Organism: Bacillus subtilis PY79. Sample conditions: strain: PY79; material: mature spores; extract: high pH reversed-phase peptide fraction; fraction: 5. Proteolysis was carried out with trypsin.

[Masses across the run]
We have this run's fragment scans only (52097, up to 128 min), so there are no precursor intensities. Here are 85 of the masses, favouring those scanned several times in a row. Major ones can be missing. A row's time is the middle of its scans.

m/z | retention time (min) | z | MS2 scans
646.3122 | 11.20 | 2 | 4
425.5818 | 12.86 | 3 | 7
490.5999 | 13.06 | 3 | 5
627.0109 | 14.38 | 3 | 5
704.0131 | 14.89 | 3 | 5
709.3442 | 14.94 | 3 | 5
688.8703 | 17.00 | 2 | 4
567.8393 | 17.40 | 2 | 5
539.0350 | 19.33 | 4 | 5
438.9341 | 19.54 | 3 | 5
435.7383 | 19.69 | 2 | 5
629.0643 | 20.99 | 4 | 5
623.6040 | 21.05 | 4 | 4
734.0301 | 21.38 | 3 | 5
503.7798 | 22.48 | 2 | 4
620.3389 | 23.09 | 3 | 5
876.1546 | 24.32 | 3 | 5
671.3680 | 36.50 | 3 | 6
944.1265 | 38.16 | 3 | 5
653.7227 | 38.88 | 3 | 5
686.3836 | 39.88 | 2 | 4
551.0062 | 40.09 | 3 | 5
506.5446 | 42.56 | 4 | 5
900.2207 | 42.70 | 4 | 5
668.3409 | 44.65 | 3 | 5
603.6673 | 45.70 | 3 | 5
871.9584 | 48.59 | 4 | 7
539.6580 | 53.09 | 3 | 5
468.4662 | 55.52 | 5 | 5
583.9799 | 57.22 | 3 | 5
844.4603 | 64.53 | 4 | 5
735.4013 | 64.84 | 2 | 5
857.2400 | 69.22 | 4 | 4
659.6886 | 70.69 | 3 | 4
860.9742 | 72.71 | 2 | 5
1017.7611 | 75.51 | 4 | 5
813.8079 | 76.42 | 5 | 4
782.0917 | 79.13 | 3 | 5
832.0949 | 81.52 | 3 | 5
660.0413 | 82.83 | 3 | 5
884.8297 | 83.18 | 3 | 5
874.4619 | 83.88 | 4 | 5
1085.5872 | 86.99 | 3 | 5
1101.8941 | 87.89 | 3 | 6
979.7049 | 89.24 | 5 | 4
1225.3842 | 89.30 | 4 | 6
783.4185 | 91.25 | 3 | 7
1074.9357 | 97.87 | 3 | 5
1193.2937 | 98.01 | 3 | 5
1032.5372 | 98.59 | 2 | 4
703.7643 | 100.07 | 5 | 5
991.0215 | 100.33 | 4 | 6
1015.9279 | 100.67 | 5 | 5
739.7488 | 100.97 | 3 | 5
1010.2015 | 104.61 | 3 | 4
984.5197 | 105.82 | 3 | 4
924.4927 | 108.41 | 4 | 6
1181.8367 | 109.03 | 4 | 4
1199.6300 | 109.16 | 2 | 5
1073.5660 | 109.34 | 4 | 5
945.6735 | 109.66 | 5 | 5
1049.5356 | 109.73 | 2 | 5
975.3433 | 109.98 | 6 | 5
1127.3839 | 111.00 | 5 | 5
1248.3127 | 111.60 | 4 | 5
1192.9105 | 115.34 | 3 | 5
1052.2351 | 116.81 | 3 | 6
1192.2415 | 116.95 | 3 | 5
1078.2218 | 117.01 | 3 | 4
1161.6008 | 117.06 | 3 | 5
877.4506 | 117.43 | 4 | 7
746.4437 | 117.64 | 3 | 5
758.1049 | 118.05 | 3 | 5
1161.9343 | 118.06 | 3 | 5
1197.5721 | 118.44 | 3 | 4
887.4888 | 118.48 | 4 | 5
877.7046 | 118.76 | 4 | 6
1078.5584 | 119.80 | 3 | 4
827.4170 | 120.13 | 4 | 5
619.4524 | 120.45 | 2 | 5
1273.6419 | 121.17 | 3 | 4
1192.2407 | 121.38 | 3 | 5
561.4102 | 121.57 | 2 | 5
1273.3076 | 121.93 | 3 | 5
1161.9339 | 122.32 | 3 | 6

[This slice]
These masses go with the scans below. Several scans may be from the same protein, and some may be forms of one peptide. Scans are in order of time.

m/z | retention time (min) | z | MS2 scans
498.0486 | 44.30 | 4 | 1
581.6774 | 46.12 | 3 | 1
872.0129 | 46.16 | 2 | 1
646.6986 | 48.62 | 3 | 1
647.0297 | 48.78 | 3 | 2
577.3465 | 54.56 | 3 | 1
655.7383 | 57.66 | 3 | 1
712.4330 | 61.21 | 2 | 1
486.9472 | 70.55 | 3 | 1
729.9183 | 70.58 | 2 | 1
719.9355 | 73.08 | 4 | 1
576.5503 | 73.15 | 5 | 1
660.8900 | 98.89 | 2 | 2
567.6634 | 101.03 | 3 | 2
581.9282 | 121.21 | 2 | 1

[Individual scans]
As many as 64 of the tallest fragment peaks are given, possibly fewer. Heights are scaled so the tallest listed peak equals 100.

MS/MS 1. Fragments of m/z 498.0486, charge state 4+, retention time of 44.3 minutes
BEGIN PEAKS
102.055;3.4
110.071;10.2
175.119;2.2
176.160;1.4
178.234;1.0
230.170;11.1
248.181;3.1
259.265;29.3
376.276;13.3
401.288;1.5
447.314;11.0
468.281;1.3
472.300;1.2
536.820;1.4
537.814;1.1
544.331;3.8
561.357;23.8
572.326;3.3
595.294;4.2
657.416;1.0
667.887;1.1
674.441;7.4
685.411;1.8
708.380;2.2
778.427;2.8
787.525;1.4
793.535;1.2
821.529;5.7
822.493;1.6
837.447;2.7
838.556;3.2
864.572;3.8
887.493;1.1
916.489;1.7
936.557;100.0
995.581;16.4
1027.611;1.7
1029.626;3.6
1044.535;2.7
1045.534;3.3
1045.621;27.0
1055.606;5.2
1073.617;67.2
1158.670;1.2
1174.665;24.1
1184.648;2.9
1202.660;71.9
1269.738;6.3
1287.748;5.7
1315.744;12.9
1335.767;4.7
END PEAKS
Candidate: (+229.16)-SFK(+229.16)DHELINAK(+229.16)
Confidence in the match: confident
Other contenders: n/a
Labelled peaks:
936.557,b4
1202.660,b6
1073.617,b5
1045.621,a5
1174.665,a6
561.357,y3
376.276,y1
1315.744,b7
230.170,whole tag
447.314,y2
110.071,immonium H
674.441,y4
1287.748,a7
821.529,b3
1055.606,b5-H2O
544.331,y3-NH3
102.055,immonium E
1184.648,b6-H2O
787.525,y5
793.535,a3
657.416,y4-NH3

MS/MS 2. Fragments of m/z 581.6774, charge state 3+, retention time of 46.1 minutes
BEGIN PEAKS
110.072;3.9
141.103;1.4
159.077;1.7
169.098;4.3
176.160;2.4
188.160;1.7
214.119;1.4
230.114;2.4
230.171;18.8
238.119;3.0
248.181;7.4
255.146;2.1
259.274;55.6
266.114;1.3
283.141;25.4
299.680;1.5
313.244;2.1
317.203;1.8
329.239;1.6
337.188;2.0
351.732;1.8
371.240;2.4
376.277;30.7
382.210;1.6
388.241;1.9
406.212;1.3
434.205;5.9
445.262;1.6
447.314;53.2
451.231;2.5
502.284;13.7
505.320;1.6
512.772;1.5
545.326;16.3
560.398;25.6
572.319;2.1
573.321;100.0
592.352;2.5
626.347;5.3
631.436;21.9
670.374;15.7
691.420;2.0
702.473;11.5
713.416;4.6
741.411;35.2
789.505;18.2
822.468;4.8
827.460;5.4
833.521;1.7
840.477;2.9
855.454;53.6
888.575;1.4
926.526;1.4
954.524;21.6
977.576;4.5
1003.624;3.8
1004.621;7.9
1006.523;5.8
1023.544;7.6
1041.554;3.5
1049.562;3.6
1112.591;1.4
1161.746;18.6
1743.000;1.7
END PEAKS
Candidate: (+229.16)-SAGGAPANVSAAIAK(+229.16)
Confidence in the match: confident
Other contenders: n/a
Labelled peaks:
573.321,b5
855.454,b8
447.314,y2
741.411,b7
376.277,y1
560.398,y3
283.141,internal-PAN
631.436,y4
954.524,b9
230.171,whole tag
789.505,y6
545.326,a5
670.374,b6
502.284,b4
702.473,y5
1023.544,b10-H2O
827.460,a8
713.416,a7
169.098,internal-AP
1041.554,b10
230.114,internal-SAA
388.241,b2
317.203,b1
159.077,internal-SA
445.262,b3
382.210,internal-PANV
888.575,y7
214.119,internal-NV
926.526,a9
1112.591,b11
141.103,internal-AP-CO

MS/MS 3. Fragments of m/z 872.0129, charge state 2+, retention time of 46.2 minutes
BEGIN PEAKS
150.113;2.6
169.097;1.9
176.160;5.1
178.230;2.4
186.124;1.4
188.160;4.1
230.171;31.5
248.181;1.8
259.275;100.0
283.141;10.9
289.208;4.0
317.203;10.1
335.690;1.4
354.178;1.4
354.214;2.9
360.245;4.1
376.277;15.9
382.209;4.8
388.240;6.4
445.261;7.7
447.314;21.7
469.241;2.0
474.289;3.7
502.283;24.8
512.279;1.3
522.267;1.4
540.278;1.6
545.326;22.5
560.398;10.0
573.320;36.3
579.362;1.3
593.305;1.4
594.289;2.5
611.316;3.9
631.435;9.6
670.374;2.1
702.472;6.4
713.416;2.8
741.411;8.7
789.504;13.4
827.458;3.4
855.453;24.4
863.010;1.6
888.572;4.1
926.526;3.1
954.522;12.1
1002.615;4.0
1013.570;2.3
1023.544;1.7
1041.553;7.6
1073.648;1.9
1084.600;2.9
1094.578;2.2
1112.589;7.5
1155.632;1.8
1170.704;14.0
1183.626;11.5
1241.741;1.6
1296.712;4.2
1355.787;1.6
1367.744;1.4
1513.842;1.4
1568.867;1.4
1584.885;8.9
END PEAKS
Same neutral mass as scan 2, in a different charge state and at about the same time. Recurring here: that scan's b11, y1, y2, y3, y4, y5, y6 and y7.
Candidate: (+229.16)-SAGGAPANVSAAIAK(+229.16)
Confidence in the match: confident
Other contenders: n/a
Labelled peaks:
573.320,b5
230.171,whole tag
502.283,b4
855.453,b8
545.326,a5
447.314,y2
376.277,y1
1170.704,y10
789.504,y6
954.522,b9
1183.626,b12
283.141,internal-PAN
317.203,b1
560.398,y3
631.435,y4
741.411,b7
445.261,b3
1041.553,b10
1112.589,b11
388.240,b2
702.472,y5
382.209,internal-PANV
1296.712,b13
888.572,y7
360.245,a2
1002.615,y8
289.208,a1
474.289,a4
827.458,a8
926.526,a9
1084.600,a11
713.416,a7
1094.578,b11-H2O
670.374,b6
469.241,internal-PANVS
1073.648,y9
169.097,internal-AP
1155.632,a12
1023.544,b10-H2O
1241.741,y11
863.010,parent-H2O^2+
540.278,internal-PANVSA
1355.787,y13
354.178,internal-APAN
1367.744,b14

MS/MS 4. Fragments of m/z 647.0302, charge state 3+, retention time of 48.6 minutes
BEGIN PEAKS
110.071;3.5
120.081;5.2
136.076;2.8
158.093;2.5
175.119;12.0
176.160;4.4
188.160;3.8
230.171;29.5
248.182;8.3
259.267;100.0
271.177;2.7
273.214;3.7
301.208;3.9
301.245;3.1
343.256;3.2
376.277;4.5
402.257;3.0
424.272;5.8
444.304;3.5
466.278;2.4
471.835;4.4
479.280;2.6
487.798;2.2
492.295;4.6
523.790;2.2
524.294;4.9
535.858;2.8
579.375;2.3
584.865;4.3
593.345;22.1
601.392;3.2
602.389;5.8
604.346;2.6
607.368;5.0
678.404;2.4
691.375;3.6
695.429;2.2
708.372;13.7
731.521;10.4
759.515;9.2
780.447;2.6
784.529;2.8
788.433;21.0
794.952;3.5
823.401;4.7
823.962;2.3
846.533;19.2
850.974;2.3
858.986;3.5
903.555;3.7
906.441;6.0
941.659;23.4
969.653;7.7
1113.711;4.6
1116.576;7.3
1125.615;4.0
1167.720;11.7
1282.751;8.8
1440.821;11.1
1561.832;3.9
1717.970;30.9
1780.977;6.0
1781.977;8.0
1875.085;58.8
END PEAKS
Candidate: (+229.16)-ATK(+229.16)PIM(+15.99)N(+0.98)DTGFIR
Confidence in the match: probable
Other contenders: n/a
Labelled peaks:
230.171,whole tag
941.659,a5
593.345,y5
708.372,y6
175.119,y1
1167.720,b7-CH4SO
1440.821,b10-CH4SO
731.521,a3
759.515,b3
1282.751,b8-CH4SO
969.653,b5
1116.576,y10-CH4SO
906.441,y8-CH4SO
120.081,immonium F
823.401,y7
492.295,y4
301.208,b1
273.214,a1
402.257,b2
271.177,y2-NH3
158.093,y1-NH3

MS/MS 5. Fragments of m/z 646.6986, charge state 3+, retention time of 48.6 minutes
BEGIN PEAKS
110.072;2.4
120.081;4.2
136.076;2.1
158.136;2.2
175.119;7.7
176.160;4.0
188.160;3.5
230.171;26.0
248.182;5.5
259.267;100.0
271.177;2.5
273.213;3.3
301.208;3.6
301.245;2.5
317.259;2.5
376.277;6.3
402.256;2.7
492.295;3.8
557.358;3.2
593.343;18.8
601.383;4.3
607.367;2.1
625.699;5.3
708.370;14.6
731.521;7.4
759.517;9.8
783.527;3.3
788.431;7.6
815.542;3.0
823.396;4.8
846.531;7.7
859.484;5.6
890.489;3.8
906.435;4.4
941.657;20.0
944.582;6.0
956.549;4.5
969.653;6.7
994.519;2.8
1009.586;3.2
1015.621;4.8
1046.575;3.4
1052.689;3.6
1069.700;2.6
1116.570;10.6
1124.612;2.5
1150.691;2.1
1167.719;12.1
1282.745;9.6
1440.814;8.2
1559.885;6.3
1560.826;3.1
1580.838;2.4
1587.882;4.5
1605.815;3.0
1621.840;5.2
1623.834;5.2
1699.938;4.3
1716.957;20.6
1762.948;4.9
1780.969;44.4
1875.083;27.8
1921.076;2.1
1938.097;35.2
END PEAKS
Compared with scan 4, the neutral mass is about 0.99 Da lighter. Shared peaks include scan 4's b1, b2, b3, b5, y1, y4, y5 and y6.
Candidate: (+229.16)-ATK(+229.16)PIM(+15.99)NDTGFIR
Confidence in the match: confident
Other contenders: n/a
Labelled peaks:
1938.097,parent
230.171,whole tag
941.657,a5
593.343,y5
708.370,y6
759.517,b3
175.119,y1
731.521,a3
969.653,b5
120.081,immonium F
492.295,y4
1052.689,b6-CH4SO
301.208,b1
273.213,a1
402.256,b2
271.177,y2-NH3

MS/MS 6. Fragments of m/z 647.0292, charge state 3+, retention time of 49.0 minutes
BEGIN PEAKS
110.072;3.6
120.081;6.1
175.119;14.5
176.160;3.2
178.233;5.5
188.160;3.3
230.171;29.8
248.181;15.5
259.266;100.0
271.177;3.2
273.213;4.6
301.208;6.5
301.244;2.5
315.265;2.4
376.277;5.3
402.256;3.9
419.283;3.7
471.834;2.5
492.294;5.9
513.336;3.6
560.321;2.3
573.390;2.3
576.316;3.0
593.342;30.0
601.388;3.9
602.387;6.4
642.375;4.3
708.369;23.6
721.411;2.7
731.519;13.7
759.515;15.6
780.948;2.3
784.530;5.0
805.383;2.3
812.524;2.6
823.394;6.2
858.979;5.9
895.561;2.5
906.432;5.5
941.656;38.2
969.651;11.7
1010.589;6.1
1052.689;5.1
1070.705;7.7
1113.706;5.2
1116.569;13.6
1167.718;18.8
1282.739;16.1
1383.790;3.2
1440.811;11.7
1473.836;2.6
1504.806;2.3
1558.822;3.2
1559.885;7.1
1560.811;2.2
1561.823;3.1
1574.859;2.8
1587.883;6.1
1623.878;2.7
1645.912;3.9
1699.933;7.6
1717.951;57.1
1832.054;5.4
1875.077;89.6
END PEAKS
Same precursor as scan 4 and at about the same time. The peaks in common include scan 4's b2, b3, b5, y1, y4, y5, y6 and y7.
Candidate: (+229.16)-ATK(+229.16)PIM(+15.99)N(+0.98)DTGFIR
Confidence in the match: confident
Other contenders: n/a
Labelled peaks:
941.656,a5
593.342,y5
230.171,whole tag
708.369,y6
1167.718,b7-CH4SO
1282.739,b8-CH4SO
759.515,b3
175.119,y1
731.519,a3
1116.569,y10-CH4SO
969.651,b5
1440.811,b10-CH4SO
301.208,b1
823.394,y7
1587.883,b11-CH4SO
120.081,immonium F
492.294,y4
906.432,y8-CH4SO
1052.689,b6-CH4SO
273.213,a1
402.256,b2
271.177,y2-NH3
1383.790,b9-CH4SO
576.316,y5-NH3
1473.836,y11-CH4SO
1504.806,b10
805.383,y7-H2O

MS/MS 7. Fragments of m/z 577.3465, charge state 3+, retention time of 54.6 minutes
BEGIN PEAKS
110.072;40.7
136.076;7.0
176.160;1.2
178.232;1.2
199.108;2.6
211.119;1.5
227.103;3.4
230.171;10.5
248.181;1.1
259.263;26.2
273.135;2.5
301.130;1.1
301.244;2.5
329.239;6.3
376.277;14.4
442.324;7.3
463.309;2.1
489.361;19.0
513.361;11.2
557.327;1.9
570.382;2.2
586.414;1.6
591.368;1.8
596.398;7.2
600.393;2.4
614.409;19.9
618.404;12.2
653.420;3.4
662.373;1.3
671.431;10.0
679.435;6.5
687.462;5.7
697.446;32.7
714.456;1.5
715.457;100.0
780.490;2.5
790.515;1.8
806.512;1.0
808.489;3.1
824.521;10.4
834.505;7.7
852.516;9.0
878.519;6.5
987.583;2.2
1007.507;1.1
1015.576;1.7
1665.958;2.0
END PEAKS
Candidate: (+229.16)-VLATTHYPELK(+229.16)
Confidence in the match: confident
Other contenders: n/a
Labelled peaks:
715.457,b5
110.072,immonium H
697.446,b5-H2O
614.409,b4
489.361,y2
376.277,y1
618.404,y3
513.361,b3
230.171,whole tag
824.521,a6
852.516,b6
834.505,b6-H2O
442.324,b2
596.398,b4-H2O
136.076,immonium Y
878.519,y5
329.239,b1
687.462,a5
227.103,internal-PE
199.108,internal-PE-CO
273.135,internal-HY-CO
301.244,a1
600.393,y3-H2O
987.583,a7
1015.576,b7
586.414,a4
301.130,internal-HY

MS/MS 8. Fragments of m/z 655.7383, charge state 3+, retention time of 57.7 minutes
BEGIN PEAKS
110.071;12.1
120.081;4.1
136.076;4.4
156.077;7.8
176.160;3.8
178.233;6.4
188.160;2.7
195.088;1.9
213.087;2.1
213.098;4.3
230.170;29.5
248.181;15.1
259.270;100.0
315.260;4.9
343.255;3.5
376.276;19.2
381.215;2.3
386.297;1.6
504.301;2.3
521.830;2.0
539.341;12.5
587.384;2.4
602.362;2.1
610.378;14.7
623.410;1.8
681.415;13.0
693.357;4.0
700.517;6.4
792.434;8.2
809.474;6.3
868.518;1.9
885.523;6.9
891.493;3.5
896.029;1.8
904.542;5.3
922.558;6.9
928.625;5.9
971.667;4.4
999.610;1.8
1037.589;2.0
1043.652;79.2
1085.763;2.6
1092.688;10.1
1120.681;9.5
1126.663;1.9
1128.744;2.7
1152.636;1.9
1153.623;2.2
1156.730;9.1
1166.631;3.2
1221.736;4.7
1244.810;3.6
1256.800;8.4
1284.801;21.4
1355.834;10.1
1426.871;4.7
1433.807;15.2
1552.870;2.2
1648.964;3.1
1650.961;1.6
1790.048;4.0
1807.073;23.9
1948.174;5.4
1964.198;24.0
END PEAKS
Candidate: (+229.16)-IK(+229.16)VEDIQAAYK(+229.16)
Confidence in the match: confident
Other contenders: n/a
Labelled peaks:
1043.652,b5
230.170,whole tag
1284.801,b7
376.276,y1
610.378,y3
681.415,y4
539.341,y2
1355.834,b8
1156.730,b6
1256.800,a7
922.558,y6
700.517,b2
809.474,y5
928.625,b4
315.260,a1
1426.871,b9
136.076,immonium Y
343.255,b1
1166.631,y8
1128.744,a6
1037.589,y7

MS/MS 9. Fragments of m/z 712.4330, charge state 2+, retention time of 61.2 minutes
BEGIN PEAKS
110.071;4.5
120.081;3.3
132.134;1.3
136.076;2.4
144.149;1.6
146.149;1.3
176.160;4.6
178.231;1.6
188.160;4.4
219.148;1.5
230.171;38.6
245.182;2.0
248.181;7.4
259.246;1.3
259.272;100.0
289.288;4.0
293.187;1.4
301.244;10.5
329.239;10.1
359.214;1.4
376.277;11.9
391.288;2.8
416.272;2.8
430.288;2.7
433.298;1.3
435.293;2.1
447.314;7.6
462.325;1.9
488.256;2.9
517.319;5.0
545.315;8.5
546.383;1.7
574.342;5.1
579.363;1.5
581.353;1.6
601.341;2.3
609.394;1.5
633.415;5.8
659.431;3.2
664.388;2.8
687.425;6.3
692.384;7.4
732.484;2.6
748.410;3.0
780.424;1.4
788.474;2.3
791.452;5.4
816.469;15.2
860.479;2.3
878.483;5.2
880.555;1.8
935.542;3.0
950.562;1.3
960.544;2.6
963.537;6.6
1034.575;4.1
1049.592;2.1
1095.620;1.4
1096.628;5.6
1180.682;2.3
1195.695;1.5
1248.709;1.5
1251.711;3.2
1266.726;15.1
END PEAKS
Candidate: (+229.16)-VSEFVSVAK(+229.16)
Confidence in the match: confident
Other contenders: n/a
Labelled peaks:
230.171,whole tag
376.277,y1
301.244,a1
329.239,b1
545.315,b3
447.314,y2
692.384,b4
633.415,y4
791.452,b5
878.483,b6
517.319,a3
120.081,immonium F
664.388,a4
416.272,b2
430.288,y2-NH3
732.484,y5
860.479,b6-H2O
546.383,y3
1095.620,y8

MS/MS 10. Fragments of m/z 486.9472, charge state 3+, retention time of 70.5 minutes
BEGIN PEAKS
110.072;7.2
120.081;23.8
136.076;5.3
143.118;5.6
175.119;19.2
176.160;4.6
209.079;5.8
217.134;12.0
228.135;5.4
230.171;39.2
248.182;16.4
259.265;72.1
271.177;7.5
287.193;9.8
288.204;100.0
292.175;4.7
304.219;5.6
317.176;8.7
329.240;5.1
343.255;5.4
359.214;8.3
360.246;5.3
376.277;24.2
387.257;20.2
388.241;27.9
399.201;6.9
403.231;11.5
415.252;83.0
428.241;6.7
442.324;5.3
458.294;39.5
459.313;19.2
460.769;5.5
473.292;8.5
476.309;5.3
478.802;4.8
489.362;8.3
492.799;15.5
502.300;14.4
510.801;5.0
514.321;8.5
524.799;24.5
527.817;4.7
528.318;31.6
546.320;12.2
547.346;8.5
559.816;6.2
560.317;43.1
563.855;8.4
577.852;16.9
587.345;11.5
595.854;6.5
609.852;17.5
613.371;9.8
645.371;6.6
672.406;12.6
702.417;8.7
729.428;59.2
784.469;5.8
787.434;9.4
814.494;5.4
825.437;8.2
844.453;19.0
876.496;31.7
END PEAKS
Candidate: (+229.16)-GQAPFGGLVDIR
Confidence in the match: confident
Other contenders: n/a
Labelled peaks:
288.204,y2
415.252,b2
729.428,y7
458.294,a3
230.171,whole tag
876.496,y8
120.081,immonium F
387.257,a2
175.119,y1
844.453,b7
502.300,y4
672.406,y6
403.231,y3
287.193,b1
787.434,b6
271.177,y2-NH3
228.135,internal-GGL

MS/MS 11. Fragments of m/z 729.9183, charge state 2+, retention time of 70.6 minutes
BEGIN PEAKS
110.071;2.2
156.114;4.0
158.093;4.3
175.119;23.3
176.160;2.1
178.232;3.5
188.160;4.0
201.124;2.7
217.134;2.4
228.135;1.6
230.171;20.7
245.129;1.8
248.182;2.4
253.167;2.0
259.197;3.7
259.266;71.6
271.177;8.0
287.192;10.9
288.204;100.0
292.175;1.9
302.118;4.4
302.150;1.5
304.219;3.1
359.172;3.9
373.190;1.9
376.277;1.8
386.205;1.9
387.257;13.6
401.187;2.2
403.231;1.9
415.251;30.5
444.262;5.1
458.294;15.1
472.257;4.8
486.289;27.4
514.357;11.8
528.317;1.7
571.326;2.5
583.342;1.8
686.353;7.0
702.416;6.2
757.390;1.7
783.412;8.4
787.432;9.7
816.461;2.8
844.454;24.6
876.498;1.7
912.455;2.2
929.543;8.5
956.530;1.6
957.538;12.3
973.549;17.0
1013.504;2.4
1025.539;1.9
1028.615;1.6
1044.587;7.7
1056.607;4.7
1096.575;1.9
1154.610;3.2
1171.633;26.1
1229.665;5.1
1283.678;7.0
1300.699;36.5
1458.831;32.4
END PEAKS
The same neutral mass as scan 10, at another charge and at about the same time. Shared peaks include that scan's b1, b2, b6, b7, y1, y2, y3 and y8.
Candidate: (+229.16)-GQAPFGGLVDIR
Confidence in the match: confident
Other contenders: n/a
Labelled peaks:
288.204,y2
1458.831,parent
415.251,b2
486.289,b3
1171.633,b10
844.454,b7
175.119,y1
230.171,whole tag
973.549,y9
458.294,a3
387.257,a2
957.538,b8
287.192,b1
787.432,b6
929.543,a8
271.177,y2-NH3
1044.587,y10
472.257,internal-PFGGL
1056.607,b9
158.093,y1-NH3
359.172,internal-PFGG
259.197,a1
1154.610,b10-NH3
816.461,a7
571.326,internal-PFGGLV
217.134,internal-PF-CO
386.205,y3-NH3
403.231,y3
373.190,internal-APFG
583.342,b4
245.129,internal-PF
876.498,y8
956.530,y9-NH3
1028.615,a9
228.135,internal-GGL
302.150,internal-PFG

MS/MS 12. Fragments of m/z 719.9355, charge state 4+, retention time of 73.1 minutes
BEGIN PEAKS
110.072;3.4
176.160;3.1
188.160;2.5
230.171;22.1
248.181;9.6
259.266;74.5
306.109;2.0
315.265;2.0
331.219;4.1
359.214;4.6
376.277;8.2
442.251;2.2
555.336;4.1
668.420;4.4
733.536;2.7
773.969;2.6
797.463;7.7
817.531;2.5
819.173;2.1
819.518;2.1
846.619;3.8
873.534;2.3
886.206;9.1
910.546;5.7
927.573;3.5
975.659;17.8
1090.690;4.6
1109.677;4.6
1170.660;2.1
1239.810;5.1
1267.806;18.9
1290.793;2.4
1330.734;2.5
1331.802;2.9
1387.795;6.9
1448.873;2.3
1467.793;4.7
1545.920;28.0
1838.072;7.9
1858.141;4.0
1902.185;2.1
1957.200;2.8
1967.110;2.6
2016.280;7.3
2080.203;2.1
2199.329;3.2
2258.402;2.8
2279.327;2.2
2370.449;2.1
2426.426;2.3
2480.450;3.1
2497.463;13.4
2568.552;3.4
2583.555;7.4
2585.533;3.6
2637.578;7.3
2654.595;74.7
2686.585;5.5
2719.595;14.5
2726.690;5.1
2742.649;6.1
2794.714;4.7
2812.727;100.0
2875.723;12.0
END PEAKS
Candidate: (+229.16)-EM(+15.99)LLELK(+229.16)PSASIDEIK(+229.16)K(+229.16)
Confidence in the match: confident
Other contenders: n/a
Labelled peaks:
1545.920,y10
230.171,whole tag
1267.806,b7-CH4SO
975.659,y4
376.277,y1
1838.072,b13-CH4SO
797.463,b5-CH4SO
2016.280,y12
910.546,b6-CH4SO
359.214,b1
1090.690,y5
668.420,b4-CH4SO
555.336,b3-CH4SO
331.219,a1
846.619,y3
1331.802,b7
2258.402,y14
733.536,y2
1967.110,b14-CH4SO
1448.873,y9
442.251,b2-CH4SO
2080.203,b15-CH4SO

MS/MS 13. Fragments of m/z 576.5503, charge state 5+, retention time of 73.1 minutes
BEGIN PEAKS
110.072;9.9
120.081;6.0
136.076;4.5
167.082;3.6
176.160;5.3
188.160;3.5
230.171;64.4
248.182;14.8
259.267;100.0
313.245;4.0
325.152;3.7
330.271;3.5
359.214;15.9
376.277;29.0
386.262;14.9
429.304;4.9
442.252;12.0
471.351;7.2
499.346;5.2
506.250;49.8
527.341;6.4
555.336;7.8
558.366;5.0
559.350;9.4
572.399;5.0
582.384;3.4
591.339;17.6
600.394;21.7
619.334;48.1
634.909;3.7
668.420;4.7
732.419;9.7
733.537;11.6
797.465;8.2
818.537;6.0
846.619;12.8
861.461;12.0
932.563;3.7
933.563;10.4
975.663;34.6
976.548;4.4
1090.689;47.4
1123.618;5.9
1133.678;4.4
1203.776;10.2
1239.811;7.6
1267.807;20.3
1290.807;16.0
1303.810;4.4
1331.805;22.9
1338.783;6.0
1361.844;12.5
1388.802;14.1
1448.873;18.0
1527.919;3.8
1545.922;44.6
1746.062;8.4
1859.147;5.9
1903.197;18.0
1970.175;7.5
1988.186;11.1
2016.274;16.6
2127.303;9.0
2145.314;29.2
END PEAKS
Candidate: (+229.16)-EM(+15.99)LLELK(+229.16)PSASIDEIK(+229.16)K(+229.16) with an M+2 precursor
Confidence in the match: confident
Other contenders: n/a
Labelled peaks:
230.171,whole tag
506.250,b2
619.334,b3
1090.689,y5
1545.922,y10
975.663,y4
2145.314,y13
376.277,y1
1331.805,b7
600.394,internal-ELK(+229.16)
1267.807,b7-CH4SO
1448.873,y9
1903.197,y11
591.339,a3
2016.274,y12
1290.807,y7
359.214,b1
846.619,y3
1361.844,y8
442.252,b2-CH4SO
861.461,b5
733.537,y2
1203.776,y6
732.419,b4
2127.303,y13-H2O
797.465,b5-CH4SO
555.336,b3-CH4SO
471.351,internal-LK(+229.16)
668.420,b4-CH4SO
1303.810,a7
1527.919,y10-H2O
582.384,internal-ELK(+229.16)-H2O

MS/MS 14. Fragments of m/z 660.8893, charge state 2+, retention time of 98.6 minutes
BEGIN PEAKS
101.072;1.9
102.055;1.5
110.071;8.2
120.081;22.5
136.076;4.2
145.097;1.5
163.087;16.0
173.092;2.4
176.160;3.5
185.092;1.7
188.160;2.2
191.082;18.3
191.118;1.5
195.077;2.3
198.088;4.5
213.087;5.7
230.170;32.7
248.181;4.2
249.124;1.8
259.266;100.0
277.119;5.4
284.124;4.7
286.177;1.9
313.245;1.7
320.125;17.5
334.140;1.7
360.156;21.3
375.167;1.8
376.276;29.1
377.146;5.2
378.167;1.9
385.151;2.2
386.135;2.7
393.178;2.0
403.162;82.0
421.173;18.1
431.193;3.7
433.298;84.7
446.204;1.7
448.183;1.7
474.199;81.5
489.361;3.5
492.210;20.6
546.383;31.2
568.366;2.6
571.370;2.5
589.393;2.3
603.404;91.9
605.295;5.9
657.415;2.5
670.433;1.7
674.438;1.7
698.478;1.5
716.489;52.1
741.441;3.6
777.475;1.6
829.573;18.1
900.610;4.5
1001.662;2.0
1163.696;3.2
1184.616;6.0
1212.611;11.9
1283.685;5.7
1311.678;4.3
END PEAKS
Candidate: no peptide assigned

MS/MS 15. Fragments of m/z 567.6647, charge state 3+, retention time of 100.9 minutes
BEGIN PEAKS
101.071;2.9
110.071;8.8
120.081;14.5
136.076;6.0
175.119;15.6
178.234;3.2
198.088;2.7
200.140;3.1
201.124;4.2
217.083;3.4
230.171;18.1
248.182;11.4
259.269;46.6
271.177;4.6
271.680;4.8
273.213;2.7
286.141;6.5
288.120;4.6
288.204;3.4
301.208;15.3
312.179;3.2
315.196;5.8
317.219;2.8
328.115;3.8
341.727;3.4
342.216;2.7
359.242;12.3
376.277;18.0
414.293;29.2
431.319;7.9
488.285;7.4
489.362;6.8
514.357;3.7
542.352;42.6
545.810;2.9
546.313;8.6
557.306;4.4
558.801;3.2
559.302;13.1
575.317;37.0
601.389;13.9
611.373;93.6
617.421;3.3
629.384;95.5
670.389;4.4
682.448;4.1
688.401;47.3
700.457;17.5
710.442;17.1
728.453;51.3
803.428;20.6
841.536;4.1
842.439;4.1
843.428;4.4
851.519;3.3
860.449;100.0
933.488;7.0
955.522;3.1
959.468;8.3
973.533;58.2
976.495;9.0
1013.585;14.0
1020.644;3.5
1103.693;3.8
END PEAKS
Candidate: (+229.16)-ALQSVIGDLSEAIR
Confidence in the match: confident
Other contenders: n/a
Labelled peaks:
860.449,y8
629.384,b4
611.373,b4-H2O
973.533,y9
728.453,b5
688.401,y6
542.352,b3
575.317,y5
414.293,b2
803.428,y7
230.171,whole tag
700.457,a5
710.442,b5-H2O
175.119,y1
301.208,b1
1013.585,b8
601.389,a4
359.242,y3
488.285,y4
286.141,internal-IGD
288.120,internal-SEA
271.177,y2-NH3
557.306,y5-H2O
670.389,y6-H2O
843.428,y8-NH3
201.124,internal-LS
842.439,y8-H2O
841.536,b6
514.357,a3
217.083,internal-SE
288.204,y2
955.522,y9-H2O
101.071,immonium Q
342.216,y3-NH3
273.213,a1

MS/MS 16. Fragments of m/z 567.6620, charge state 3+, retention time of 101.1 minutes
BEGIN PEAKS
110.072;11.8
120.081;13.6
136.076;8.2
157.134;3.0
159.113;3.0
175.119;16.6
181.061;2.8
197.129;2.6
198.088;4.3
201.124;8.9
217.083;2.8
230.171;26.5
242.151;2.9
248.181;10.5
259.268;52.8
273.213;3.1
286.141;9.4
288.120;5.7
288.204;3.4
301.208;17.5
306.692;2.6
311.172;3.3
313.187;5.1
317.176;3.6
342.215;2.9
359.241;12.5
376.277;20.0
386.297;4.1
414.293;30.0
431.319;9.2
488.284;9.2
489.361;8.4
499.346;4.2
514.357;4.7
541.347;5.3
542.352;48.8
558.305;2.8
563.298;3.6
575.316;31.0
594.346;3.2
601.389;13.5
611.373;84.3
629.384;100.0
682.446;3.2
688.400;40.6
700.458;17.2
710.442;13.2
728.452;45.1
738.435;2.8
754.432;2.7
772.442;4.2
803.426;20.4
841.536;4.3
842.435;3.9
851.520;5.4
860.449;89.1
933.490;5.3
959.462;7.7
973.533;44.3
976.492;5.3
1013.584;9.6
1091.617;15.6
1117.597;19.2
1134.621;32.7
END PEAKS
Same precursor as scan 15 and at about the same time. Shared peaks include that scan's y2, y3, y4, y5, y6, y7, y8 and y9.
Candidate: (+229.16)-ALQSVIGDLSEAIR
Confidence in the match: confident
Other contenders: n/a
Labelled peaks:
629.384,b4
860.449,y8
611.373,b4-H2O
542.352,b3
728.452,b5
973.533,y9
688.400,y6
575.316,y5
414.293,b2
230.171,whole tag
803.426,y7
301.208,b1
700.458,a5
175.119,y1
601.389,a4
710.442,b5-H2O
359.241,y3
1013.584,b8
286.141,internal-IGD
488.284,y4
201.124,internal-LS
288.120,internal-SEA
514.357,a3
841.536,b6
386.297,a2
842.435,y8-H2O
288.204,y2
273.213,a1
342.215,y3-NH3
242.151,internal-LQ
217.083,internal-SE

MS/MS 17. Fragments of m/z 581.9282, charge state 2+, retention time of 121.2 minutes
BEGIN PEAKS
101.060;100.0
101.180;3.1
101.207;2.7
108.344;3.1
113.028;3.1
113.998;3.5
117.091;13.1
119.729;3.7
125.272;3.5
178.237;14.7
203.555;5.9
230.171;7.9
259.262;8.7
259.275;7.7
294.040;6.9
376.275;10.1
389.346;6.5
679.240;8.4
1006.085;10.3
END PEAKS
Candidate: not identified

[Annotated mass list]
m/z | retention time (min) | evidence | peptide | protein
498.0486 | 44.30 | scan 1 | (+229.16)-SFK(+229.16)DHELINAK(+229.16) | mutSB
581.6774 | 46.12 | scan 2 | (+229.16)-SAGGAPANVSAAIAK(+229.16) | ydjE
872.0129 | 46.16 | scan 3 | (+229.16)-SAGGAPANVSAAIAK(+229.16) | ydjE
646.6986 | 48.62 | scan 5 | (+229.16)-ATK(+229.16)PIM(+15.99)NDTGFIR | mutSB
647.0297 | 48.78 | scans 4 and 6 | (+229.16)-ATK(+229.16)PIM(+15.99)N(+0.98)DTGFIR | mutSB
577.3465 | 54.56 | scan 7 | (+229.16)-VLATTHYPELK(+229.16) | mutSB
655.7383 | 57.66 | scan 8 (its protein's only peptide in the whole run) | (+229.16)-IK(+229.16)VEDIQAAYK(+229.16) | paiB (rests on one peptide)
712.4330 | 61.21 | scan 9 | (+229.16)-VSEFVSVAK(+229.16) | ydjE
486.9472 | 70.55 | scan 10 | (+229.16)-GQAPFGGLVDIR | mutSB
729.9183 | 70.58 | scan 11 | (+229.16)-GQAPFGGLVDIR | mutSB
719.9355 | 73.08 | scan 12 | (+229.16)-EM(+15.99)LLELK(+229.16)PSASIDEIK(+229.16)K(+229.16) | mutSB
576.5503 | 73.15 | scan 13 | (+229.16)-EM(+15.99)LLELK(+229.16)PSASIDEIK(+229.16)K(+229.16) with an M+2 precursor | mutSB
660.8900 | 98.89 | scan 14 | unknown | -
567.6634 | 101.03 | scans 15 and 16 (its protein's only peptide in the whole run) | (+229.16)-ALQSVIGDLSEAIR | ytcA (rests on one peptide)
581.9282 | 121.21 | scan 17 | unknown | -

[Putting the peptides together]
- Scans 1, 4, 5, 6, 7, 10, 11, 12 and 13: 5 peptides of Putative endonuclease MutS2 (mutSB, P94545). These scans cover residues 29-45, 61-72, 291-303, 444-454 and 603-613 of its 785 residues.
- Scans 2, 3 and 9: 2 peptides of Uncharacterized sugar kinase YdjE (ydjE, O34768). These scans cover residues 34-48 and 177-185 of its 320 residues.